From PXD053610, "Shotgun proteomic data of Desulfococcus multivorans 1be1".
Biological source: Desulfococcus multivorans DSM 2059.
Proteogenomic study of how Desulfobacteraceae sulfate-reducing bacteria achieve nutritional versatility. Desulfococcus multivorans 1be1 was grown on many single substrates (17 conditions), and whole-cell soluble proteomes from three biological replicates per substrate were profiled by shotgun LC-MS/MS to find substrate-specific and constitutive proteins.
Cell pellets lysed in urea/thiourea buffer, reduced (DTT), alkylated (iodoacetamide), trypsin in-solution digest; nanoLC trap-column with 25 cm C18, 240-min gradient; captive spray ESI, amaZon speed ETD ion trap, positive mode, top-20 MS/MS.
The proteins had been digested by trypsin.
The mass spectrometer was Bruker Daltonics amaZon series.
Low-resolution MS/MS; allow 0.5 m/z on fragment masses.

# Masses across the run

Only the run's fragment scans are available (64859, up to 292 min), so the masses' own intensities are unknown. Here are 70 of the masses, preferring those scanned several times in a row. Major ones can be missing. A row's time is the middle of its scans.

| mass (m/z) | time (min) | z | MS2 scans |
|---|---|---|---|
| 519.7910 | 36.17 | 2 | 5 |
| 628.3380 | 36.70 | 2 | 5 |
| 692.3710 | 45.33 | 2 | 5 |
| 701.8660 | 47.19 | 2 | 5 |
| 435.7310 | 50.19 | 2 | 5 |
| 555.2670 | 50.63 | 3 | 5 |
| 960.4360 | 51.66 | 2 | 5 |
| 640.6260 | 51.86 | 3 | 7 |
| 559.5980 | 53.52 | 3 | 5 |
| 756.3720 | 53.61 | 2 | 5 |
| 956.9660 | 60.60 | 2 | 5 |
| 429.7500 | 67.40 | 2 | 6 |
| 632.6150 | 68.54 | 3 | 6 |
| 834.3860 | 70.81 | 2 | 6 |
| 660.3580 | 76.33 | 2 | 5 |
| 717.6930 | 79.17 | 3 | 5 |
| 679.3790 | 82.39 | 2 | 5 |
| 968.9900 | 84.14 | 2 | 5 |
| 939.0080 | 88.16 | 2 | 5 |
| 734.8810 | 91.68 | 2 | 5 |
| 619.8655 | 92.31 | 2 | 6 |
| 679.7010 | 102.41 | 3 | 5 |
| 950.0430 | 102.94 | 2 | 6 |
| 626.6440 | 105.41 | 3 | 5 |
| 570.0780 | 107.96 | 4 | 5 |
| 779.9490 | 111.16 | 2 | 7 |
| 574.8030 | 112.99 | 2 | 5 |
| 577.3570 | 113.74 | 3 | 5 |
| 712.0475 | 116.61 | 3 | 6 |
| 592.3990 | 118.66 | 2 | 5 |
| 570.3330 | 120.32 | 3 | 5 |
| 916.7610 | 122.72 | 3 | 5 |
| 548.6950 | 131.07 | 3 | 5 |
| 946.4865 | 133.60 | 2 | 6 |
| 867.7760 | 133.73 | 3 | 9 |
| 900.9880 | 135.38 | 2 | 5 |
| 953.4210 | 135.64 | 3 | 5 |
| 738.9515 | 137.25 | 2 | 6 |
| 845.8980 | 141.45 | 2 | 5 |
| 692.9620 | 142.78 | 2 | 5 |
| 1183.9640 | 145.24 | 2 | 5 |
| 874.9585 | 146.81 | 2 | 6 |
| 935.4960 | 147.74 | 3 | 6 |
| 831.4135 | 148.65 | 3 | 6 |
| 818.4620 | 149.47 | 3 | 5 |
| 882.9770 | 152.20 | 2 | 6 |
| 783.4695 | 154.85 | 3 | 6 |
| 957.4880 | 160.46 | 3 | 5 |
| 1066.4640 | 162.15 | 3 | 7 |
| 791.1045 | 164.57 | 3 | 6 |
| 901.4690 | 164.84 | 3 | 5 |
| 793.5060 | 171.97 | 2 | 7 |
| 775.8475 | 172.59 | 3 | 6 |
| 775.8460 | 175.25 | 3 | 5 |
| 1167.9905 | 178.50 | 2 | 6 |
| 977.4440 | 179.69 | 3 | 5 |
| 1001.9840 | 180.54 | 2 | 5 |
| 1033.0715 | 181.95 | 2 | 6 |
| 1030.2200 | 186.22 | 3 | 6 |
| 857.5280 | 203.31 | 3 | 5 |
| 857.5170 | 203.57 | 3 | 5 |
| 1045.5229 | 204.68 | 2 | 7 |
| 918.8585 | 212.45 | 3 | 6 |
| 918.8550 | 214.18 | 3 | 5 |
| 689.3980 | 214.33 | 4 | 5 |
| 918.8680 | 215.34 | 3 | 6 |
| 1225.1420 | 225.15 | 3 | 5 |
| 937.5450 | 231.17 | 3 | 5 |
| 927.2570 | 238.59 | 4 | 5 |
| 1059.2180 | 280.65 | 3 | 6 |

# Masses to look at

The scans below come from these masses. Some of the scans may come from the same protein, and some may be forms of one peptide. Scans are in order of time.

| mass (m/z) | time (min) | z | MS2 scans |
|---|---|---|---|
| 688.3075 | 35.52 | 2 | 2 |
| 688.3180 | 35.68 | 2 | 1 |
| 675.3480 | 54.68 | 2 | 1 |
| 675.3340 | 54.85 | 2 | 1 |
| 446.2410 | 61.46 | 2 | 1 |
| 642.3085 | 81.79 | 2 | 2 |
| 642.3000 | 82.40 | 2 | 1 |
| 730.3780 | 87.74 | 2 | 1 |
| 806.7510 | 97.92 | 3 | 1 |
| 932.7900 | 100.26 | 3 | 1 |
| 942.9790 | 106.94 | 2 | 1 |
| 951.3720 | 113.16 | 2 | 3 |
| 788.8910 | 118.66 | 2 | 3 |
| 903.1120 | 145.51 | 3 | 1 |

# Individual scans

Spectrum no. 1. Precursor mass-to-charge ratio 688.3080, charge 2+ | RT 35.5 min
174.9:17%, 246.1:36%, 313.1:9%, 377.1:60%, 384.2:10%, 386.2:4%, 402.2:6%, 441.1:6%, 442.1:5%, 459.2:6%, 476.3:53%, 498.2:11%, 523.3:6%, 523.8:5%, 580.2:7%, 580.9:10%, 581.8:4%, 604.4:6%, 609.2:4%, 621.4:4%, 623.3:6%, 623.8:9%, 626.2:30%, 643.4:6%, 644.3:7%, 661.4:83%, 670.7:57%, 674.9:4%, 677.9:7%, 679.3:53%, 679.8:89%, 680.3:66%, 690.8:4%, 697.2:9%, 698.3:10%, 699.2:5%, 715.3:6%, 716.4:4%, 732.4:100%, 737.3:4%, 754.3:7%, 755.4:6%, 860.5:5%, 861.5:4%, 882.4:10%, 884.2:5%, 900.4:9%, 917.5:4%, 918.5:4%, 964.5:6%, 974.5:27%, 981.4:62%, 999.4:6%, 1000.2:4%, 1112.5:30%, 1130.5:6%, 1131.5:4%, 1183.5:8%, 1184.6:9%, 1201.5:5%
Ranking:
1. ESNAGGQAGQVMAR, probability 99%
From: Aldehyde ferredoxin oxidoreductase (dsmv_2908, S7UZK8)
Assigned peaks: y7 at 732.4 | precursor-18^2+ at 679.8 | y6 at 661.4 | precursor-17^2+ at 680.3 | b11-18 at 981.4 | y3 at 377.1 | y4 at 476.3 | y2 at 246.1 | b12-18 at 1112.5 | b7-18 at 626.2 | y10 at 974.5 | y1 at 174.9 | b6-18 at 498.2 | b4-18 at 384.2 | b8-17 at 698.3 | b10-18 at 882.4 | b10 at 900.4 | y13^2+ at 623.8 | b13-17 at 1184.6 | b8-18 at 697.2 | b3-18 at 313.1 | b13-18 at 1183.5 | b9-18 at 754.3 | y12^2+ at 580.2 | y11^2+ at 523.3 | y6-18 at 643.4 | b4 at 402.2 | y5 at 604.4 | b12 at 1130.5 | b11 at 999.4 | b5-18 at 441.1 | y8 at 860.5 | b13 at 1201.5 | b8-17 isotope at 699.2 | y9 at 917.5 | b11 isotope at 1000.2 | b12 isotope at 1131.5

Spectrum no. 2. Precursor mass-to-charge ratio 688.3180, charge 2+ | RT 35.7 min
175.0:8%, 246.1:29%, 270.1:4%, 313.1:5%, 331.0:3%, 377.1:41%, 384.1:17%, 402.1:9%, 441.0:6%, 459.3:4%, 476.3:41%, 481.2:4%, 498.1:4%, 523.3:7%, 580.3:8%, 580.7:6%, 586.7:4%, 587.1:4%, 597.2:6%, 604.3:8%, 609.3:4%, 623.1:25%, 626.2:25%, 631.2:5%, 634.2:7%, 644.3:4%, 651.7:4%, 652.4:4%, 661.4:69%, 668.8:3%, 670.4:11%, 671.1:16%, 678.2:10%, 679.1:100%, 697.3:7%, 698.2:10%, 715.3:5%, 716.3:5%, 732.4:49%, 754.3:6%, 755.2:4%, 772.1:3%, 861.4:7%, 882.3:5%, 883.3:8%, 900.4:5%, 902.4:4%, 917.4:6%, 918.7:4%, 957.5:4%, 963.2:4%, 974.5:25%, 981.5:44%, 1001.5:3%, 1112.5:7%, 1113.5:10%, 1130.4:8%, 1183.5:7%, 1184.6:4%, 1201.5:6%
Same precursor as scan 1 and at about the same time. Shared peaks include scan 1's y4, y5, y6, y7, y9, y10, y11^2+ and y12^2+.
Ranking:
1. ESNAGGQAGQVMAR, probability 99%
From: Aldehyde ferredoxin oxidoreductase (dsmv_2908, S7UZK8)
Assigned peaks: precursor-18^2+ at 679.1 | y6 at 661.4 | y7 at 732.4 | b11-18 at 981.5 | y3 at 377.1 | y4 at 476.3 | y2 at 246.1 | y10 at 974.5 | b7-18 at 626.2 | b4-18 at 384.1 | b8-17 at 698.2 | b12-17 at 1113.5 | b4 at 402.1 | b12 at 1130.4 | y5 at 604.3 | y12^2+ at 580.3 | b10-17 at 883.3 | y1 at 175.0 | y11^2+ at 523.3 | b8-18 at 697.3 | b13-18 at 1183.5 | b12-18 at 1112.5 | b5-18 at 441.0 | b9-18 at 754.3 | b13 at 1201.5 | y9 at 917.4 | b10-18 at 882.3 | b3-18 at 313.1 | y10-17 at 957.5 | b6-18 at 498.1 | b3 at 331.0 | b9 at 772.1

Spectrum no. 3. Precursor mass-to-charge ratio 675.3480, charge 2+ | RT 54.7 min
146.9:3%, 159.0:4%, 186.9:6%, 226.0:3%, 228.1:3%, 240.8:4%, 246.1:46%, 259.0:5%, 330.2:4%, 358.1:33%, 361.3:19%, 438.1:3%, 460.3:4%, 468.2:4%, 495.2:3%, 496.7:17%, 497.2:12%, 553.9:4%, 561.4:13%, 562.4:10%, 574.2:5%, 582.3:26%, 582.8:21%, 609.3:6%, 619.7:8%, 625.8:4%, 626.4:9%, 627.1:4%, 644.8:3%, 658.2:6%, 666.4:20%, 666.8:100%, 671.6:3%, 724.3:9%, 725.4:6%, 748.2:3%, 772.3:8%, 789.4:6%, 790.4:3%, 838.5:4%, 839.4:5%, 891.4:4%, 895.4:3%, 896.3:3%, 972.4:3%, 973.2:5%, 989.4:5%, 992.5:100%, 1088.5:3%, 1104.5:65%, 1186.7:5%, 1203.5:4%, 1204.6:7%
Ranking:
1. VSGNPGNYTVDVK, probability 99%
From: Heterodisulfide reductase, subunit A (HdrA) (dsmv_0617, S7TFB8)
Assigned peaks: y9 at 992.5 | precursor-18^2+ at 666.8 | b11 at 1104.5 | y2 at 246.1 | b4 at 358.1 | y11^2+ at 582.3 | y3 at 361.3 | y9^2+ at 496.7 | y5 at 561.4 | y6 at 724.3 | b7 at 626.4 | b8-17 at 772.3 | b8 at 789.4 | b7-17 at 609.3 | b12-17 at 1186.7 | b10 at 989.4 | a2 at 159.0 | b12 at 1203.5 | y10^2+ at 553.9 | y12^2+ at 625.8 | y4 at 460.3 | a4 at 330.2 | y7 at 838.5 | y10-18 at 1088.5 | b5-17 at 438.1 | y8 at 895.4 | b10-17 at 972.4 | b8 isotope at 790.4 | b6-17 at 495.2 | b3-18 at 226.0

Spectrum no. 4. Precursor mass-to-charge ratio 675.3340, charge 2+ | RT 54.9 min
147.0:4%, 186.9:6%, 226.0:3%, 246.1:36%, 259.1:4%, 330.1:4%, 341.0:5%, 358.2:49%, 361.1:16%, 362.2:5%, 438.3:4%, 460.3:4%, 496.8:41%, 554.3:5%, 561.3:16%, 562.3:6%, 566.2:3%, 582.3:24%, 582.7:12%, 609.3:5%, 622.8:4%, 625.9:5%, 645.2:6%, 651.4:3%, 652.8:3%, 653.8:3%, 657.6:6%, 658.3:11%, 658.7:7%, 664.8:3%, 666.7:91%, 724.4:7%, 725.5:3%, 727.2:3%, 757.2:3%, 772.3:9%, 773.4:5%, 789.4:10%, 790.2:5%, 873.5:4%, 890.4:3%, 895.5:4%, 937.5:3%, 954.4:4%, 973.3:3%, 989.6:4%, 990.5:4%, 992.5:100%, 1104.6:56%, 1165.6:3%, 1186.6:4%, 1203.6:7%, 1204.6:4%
The same precursor as scan 3 and at about the same time. Recurring here: that scan's y4, y5, y6, y8, y9, y9^2+, y11^2+ and y12^2+.
Ranking:
1. VSGNPGNYTVDVK, probability 99%
From: Heterodisulfide reductase, subunit A (HdrA) (dsmv_0617, S7TFB8)
Assigned peaks: y9 at 992.5 | precursor-18^2+ at 666.7 | b11 at 1104.6 | b4 at 358.2 | y9^2+ at 496.8 | y2 at 246.1 | y11^2+ at 582.3 | y5 at 561.3 | y3 at 361.1 | b8 at 789.4 | b8-17 at 772.3 | y6 at 724.4 | b12 at 1203.6 | y5 isotope at 562.3 | y3 isotope at 362.2 | b8 isotope at 790.2 | y12^2+ at 625.9 | b7-17 at 609.3 | b8-17 isotope at 773.4 | b4-17 at 341.0 | b12 isotope at 1204.6 | a4 at 330.1 | y4 at 460.3 | y8 at 895.5 | b12-17 at 1186.6 | b5-17 at 438.3 | y1 at 147.0 | b9 at 890.4 | y6 isotope at 725.5 | b3-18 at 226.0

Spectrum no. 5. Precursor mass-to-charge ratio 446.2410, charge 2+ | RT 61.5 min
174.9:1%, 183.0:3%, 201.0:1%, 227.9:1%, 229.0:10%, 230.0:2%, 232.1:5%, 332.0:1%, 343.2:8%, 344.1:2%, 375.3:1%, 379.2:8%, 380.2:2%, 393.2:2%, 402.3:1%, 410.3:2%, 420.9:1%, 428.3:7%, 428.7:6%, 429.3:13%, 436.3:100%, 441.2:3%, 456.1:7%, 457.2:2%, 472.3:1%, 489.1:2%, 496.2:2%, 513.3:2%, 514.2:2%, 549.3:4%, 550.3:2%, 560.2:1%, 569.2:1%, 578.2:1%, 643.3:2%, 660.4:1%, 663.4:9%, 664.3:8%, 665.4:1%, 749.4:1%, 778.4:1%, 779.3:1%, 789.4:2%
Ranking:
1. IDNLGFGR, probability 99%
From: Heterodisulfide reductase, subunit A (HdrA) (dsmv_0617, S7TFB8)
Assigned peaks: y4 at 436.3 | b2 at 229.0 | y6 at 663.4 | y3 at 379.2 | b3 at 343.2 | b4 at 456.1 | a4 at 428.3 | y2 at 232.1 | y5 at 549.3 | b4 isotope at 457.2 | b5 at 513.3 | b6-17 at 643.3 | y3 isotope at 380.2 | y5 isotope at 550.3

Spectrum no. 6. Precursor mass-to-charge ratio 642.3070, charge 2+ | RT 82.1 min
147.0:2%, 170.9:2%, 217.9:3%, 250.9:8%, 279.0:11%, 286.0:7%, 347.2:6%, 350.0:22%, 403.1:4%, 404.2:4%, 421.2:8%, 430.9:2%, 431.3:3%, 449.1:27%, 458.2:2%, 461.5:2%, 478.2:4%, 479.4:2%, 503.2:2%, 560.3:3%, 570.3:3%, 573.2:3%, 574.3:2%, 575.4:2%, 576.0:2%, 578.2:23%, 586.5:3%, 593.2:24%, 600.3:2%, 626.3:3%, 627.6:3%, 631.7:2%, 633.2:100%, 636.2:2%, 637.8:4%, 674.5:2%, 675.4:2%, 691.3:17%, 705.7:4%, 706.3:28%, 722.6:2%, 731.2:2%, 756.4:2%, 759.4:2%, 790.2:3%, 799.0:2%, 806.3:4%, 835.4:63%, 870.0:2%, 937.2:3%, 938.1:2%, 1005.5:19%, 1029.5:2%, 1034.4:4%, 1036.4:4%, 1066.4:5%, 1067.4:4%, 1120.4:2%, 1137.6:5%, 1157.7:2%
Ranking:
1. YDAVELDMEAK, probability 99%
From: Heterodisulfide reductase, subunit A (HdrA) (dsmv_0617, S7TFB8)
Assigned peaks: precursor-18^2+ at 633.2 | y7 at 835.4 | y6 at 706.3 | b4 at 449.1 | y5 at 593.2 | b5 at 578.2 | b3 at 350.0 | y9 at 1005.5 | b6 at 691.3 | b2 at 279.0 | a4 at 421.2 | y3 at 347.2 | b9 at 1066.4 | b10 at 1137.6 | y4 at 478.2 | b9 isotope at 1067.4 | b7 at 806.3 | b5-18 at 560.3 | y9^2+ at 503.2

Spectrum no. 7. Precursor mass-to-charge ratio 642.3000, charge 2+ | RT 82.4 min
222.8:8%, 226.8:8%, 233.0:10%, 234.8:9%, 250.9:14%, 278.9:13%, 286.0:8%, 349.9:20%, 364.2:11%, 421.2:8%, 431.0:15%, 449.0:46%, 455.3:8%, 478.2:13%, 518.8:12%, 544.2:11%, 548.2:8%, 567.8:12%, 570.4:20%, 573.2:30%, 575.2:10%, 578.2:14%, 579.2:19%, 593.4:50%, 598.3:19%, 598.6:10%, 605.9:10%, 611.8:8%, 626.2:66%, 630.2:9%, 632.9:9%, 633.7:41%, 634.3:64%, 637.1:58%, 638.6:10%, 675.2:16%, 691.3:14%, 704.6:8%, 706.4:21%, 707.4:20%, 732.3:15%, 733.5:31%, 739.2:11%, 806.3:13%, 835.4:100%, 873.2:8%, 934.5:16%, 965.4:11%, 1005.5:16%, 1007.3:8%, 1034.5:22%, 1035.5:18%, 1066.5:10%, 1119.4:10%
The same precursor as scan 6 and at about the same time. Recurring here: scan 6's b6, b7, b9, y4, y5, y6, y7 and y9.
Ranking:
1. YDAVELDMEAK, probability 99%
From: Heterodisulfide reductase, subunit A (HdrA) (dsmv_0617, S7TFB8)
Assigned peaks: y7 at 835.4 | precursor-17^2+ at 634.3 | y5 at 593.4 | precursor-18^2+ at 633.7 | y6 at 706.4 | y8 at 934.5 | y9 at 1005.5 | b6 at 691.3 | b5 at 578.2 | y4 at 478.2 | b7 at 806.3 | b10-18 at 1119.4 | y5-18 at 575.2 | b9 at 1066.5 | a4 at 421.2

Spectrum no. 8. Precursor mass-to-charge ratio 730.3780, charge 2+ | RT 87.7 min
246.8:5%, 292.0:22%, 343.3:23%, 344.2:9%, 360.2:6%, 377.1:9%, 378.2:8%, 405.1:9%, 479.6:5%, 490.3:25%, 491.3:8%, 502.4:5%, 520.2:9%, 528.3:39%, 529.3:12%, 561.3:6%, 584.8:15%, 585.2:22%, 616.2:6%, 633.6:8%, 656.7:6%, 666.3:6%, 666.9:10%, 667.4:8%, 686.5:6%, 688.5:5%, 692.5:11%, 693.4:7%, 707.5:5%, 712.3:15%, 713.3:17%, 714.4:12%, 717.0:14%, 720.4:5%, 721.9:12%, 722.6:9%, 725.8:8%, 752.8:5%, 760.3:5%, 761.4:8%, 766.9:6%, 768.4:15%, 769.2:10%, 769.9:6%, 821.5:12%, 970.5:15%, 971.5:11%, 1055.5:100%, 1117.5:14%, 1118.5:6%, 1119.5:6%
Ranking:
1. GAYLPHEMAFPAR, probability 99%
From: Heterodisulfide reductase, subunit A (HdrA) (dsmv_0617, S7TFB8)
Assigned peaks: y9 at 1055.5 | y9^2+ at 528.3 | y4 at 490.3 | y3 at 343.3 | b3 at 292.0 | b7 at 768.4 | b9 at 970.5 | y10^2+ at 584.8 | b10 at 1117.5 | y7 at 821.5 | b9 isotope at 971.5 | y6 at 692.5 | b7 isotope at 769.2 | a4 at 377.1 | b4 at 405.1 | y4 isotope at 491.3 | y11^2+ at 666.3 | y5 at 561.3 | b10 isotope at 1118.5 | b5 at 502.4

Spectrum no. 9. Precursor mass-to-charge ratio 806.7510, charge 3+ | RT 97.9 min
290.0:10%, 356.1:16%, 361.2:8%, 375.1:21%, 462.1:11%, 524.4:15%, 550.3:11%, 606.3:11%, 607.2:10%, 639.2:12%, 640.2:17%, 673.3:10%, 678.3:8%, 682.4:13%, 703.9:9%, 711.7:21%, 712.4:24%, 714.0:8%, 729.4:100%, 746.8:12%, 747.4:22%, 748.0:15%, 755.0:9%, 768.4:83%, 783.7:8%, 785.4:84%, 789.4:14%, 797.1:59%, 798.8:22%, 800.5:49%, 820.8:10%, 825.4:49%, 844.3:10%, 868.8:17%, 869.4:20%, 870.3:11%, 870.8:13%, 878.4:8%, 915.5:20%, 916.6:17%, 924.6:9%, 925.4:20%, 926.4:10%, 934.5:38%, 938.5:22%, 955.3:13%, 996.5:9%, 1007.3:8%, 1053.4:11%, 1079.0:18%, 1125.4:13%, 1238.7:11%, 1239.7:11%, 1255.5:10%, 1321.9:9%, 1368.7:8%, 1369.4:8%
Ranking:
1. ILRPSDDKAPESIAFVQC[+57.0215]AGSR with an M+1 precursor, probability 90%
From: Heterodisulfide reductase, subunit A (HdrA) (dsmv_0617, S7TFB8)
Assigned peaks: b7 at 797.1 | precursor-18^3+ at 800.5 | b17^2+ at 934.5 | b13^2+ at 712.4 | b8 at 925.4 | b20^2+ at 1079.0 | y16^2+ at 868.8 | b6 at 682.4 | b16^2+ at 870.8 | y14^2+ at 746.8 | y5 or b5-17 at 550.3 | b15^2+ at 820.8 | b8 isotope at 926.4 | y8 at 924.6 | b9 at 996.5 | y6 at 678.3

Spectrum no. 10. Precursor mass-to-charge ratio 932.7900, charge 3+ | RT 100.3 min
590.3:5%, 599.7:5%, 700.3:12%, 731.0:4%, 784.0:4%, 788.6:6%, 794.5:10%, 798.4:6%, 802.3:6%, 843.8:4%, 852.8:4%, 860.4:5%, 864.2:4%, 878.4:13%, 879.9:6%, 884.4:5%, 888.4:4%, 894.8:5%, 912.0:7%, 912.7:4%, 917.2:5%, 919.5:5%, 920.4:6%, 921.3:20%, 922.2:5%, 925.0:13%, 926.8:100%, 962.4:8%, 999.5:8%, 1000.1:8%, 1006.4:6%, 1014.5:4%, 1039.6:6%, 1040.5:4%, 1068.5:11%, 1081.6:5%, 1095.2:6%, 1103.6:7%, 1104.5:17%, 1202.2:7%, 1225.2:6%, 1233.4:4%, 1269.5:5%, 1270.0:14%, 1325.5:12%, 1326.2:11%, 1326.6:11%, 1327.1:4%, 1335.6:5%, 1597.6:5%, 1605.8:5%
Ranking:
1. GGMFGTGC[+57.0215]AAKPFDVTSANQHATGTALK with an M+1 precursor, probability 75%
2. GGMFGTGC[+57.0215]AAKPFDVTSAN[+0.9840]QHATGTALK, probability 10%
From: Heterodisulfide reductase, subunit A (HdrA) (dsmv_0617, S7TFB8)
Assigned peaks, taking the likeliest candidate: b18^2+ at 878.4 | y14^2+ at 700.3 | b27^2+ at 1325.5 | b21^2+ at 1068.5 | b20^2+ at 999.5 | b22^2+ at 1103.6 | y24^2+ at 1202.2 | y8 at 798.4 | b16 at 1597.6 | y20^2+ at 1014.5

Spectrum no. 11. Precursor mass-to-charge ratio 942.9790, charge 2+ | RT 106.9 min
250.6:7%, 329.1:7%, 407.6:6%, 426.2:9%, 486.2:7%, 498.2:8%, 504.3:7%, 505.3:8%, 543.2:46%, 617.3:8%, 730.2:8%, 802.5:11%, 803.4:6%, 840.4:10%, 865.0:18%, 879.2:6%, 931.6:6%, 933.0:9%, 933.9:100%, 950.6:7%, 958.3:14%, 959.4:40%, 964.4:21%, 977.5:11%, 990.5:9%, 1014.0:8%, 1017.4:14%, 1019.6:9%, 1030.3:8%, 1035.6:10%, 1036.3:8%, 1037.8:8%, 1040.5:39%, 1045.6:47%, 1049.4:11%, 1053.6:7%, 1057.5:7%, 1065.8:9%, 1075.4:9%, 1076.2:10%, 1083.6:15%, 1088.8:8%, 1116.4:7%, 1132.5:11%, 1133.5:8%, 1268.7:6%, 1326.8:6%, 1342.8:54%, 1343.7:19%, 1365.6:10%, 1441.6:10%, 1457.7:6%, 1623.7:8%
Ranking:
1. VGGDVDPLSNEGQIELSR, probability 99%
From: Aldehyde ferredoxin oxidoreductase (dsmv_2908, S7UZK8)
Assigned peaks: precursor-18^2+ at 933.9 | y12 at 1342.8 | y9 at 1045.6 | b6 at 543.2 | y12 isotope at 1343.7 | y16^2+ at 865.0 | b11 at 1083.6 | y7 at 802.5 | y10 at 1132.5 | b9 at 840.4 | y5 at 617.3 | b16 at 1623.7 | y10 isotope at 1133.5 | y4 at 504.3 | y4-18 at 486.2 | b4 at 329.1 | y13 at 1457.7 | y8 at 931.6 | y7 isotope at 803.4 | b13 at 1268.7

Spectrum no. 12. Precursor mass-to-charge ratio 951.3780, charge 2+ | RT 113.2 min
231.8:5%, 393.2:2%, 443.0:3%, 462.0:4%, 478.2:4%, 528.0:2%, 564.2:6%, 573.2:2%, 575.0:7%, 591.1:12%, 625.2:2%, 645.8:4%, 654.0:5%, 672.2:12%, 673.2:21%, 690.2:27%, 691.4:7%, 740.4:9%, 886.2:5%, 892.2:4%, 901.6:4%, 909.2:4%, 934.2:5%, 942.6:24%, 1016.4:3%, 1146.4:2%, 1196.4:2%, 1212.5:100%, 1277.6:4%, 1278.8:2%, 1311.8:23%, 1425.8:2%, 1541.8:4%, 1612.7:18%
Ranking:
1. AC[+57.0215]ETEVPNDFNFGMDR, probability 99%
From: Heterodisulfide reductase, subunit A (HdrA) (dsmv_0617, S7TFB8)
Assigned peaks: y10 at 1212.5 | b6 at 690.2 | precursor-18^2+ at 942.6 | y11 at 1311.8 | b6-17 at 673.2 | b14 at 1612.7 | b5 at 591.1 | b6-18 at 672.2 | b6 isotope at 691.4 | y7 at 886.2 | b8 at 901.6 | b4 at 462.0 | y4 at 478.2 | y13 at 1541.8 | b11 at 1277.6 | b9 at 1016.4 | b11 isotope at 1278.8 | b10-17 at 1146.4 | b5-18 at 573.2 | y5 at 625.2

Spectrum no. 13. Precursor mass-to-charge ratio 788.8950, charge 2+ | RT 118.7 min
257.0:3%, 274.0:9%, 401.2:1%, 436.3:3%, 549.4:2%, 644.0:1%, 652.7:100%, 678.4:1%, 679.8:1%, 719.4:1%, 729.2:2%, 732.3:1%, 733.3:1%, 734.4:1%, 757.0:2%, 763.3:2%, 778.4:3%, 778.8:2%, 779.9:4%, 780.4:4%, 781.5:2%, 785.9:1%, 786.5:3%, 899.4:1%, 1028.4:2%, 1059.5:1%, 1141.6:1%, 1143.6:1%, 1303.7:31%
Ranking:
1. LC[+57.0215]PPTC[+57.0215]GLEINFR, probability 99%
From: Heterodisulfide reductase, subunit A (HdrA) (dsmv_0617, S7TFB8)
Assigned peaks: y11^2+ at 652.7 | y11 at 1303.7 | b2 at 274.0 | precursor-18^2+ at 779.9 | b2-17 at 257.0 | y3 at 436.3 | b7 at 786.5 | y4 at 549.4 | y5 at 678.4 | b10 at 1141.6 | b8 at 899.4

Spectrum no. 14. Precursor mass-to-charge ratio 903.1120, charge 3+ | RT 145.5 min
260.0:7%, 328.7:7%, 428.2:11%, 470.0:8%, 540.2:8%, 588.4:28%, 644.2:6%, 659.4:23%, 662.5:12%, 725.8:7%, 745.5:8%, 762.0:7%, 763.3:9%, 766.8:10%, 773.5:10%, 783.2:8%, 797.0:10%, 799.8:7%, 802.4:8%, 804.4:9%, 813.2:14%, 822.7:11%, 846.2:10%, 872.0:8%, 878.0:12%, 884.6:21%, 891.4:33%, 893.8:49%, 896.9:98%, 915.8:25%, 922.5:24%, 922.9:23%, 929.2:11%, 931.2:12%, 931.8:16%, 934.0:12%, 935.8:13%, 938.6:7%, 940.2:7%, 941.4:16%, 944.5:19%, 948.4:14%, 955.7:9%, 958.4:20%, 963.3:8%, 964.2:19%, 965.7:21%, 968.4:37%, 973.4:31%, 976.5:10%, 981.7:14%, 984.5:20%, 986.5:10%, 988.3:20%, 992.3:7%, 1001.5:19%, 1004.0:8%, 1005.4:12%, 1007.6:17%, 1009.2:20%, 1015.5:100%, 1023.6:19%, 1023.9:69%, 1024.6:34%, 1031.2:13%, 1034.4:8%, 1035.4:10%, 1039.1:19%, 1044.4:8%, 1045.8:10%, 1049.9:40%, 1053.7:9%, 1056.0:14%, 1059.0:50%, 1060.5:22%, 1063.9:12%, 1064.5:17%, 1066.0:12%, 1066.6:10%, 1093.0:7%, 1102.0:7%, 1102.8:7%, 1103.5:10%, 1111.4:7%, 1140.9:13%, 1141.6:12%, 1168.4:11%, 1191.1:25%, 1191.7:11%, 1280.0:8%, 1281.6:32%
Ranking:
1. GIGVTYATTPMGADHTAGYAIATNILK, probability 99%
From: Aldehyde ferredoxin oxidoreductase (dsmv_2908, S7UZK8)
Assigned peaks: y20^2+ at 1023.9 | y21^2+ at 1059.0 | b20^2+ at 968.4 | b26^2+ at 1281.6 | y19^2+ at 973.4 | y5 at 588.4 | y23^2+ at 1191.1 | y18^2+ at 922.5 | y6 at 659.4 | b22^2+ at 1060.5 | y22^2+ at 1140.9 | b7 at 662.5 | b5 at 428.2 | b24^2+ at 1168.4 | b8 at 763.3 | b23-18^2+ at 1102.0 | b23^2+ at 1111.4 | y2 at 260.0 | b7-18 at 644.2

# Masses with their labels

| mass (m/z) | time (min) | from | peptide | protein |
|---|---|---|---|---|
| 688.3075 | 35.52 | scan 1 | ESNAGGQAGQVMAR | Aldehyde ferredoxin oxidoreductase (S7UZK8) |
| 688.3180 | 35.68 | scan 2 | ESNAGGQAGQVMAR | Aldehyde ferredoxin oxidoreductase (S7UZK8) |
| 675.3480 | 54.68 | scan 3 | VSGNPGNYTVDVK | Heterodisulfide reductase, subunit A (HdrA) (S7TFB8) |
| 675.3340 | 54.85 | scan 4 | VSGNPGNYTVDVK | Heterodisulfide reductase, subunit A (HdrA) (S7TFB8) |
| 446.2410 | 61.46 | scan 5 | IDNLGFGR | Heterodisulfide reductase, subunit A (HdrA) (S7TFB8) |
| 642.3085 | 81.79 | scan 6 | YDAVELDMEAK | Heterodisulfide reductase, subunit A (HdrA) (S7TFB8) |
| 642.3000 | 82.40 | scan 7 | YDAVELDMEAK | Heterodisulfide reductase, subunit A (HdrA) (S7TFB8) |
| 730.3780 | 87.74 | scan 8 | GAYLPHEMAFPAR | Heterodisulfide reductase, subunit A (HdrA) (S7TFB8) |
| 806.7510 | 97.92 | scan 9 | ILRPSDDKAPESIAFVQC[+57.0215]AGSR with an M+1 precursor | Heterodisulfide reductase, subunit A (HdrA) (S7TFB8) |
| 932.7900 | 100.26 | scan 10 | GGMFGTGC[+57.0215]AAKPFDVTSANQHATGTALK with an M+1 precursor (uncertain) | Heterodisulfide reductase, subunit A (HdrA) (S7TFB8) |
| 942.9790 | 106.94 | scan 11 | VGGDVDPLSNEGQIELSR | Aldehyde ferredoxin oxidoreductase (S7UZK8) |
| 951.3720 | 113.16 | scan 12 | AC[+57.0215]ETEVPNDFNFGMDR | Heterodisulfide reductase, subunit A (HdrA) (S7TFB8) |
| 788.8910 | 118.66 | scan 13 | LC[+57.0215]PPTC[+57.0215]GLEINFR | Heterodisulfide reductase, subunit A (HdrA) (S7TFB8) |
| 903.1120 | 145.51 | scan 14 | GIGVTYATTPMGADHTAGYAIATNILK | Aldehyde ferredoxin oxidoreductase (S7UZK8) |

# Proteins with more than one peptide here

- Scans 1, 2, 11 and 14: 3 peptides of Aldehyde ferredoxin oxidoreductase (dsmv_2908, S7UZK8). These scans cover residues 87-100 and 429-473 of its 578 residues.
- Scans 3, 4, 5, 6, 7, 8, 9, 10, 12 and 13: 8 peptides of Heterodisulfide reductase, subunit A (HdrA) (dsmv_0617, S7TFB8). These scans cover residues 59-71, 90-102, 121-136, 139-151, 173-183, 206-213, 237-258 and 390-417 of its 425 residues.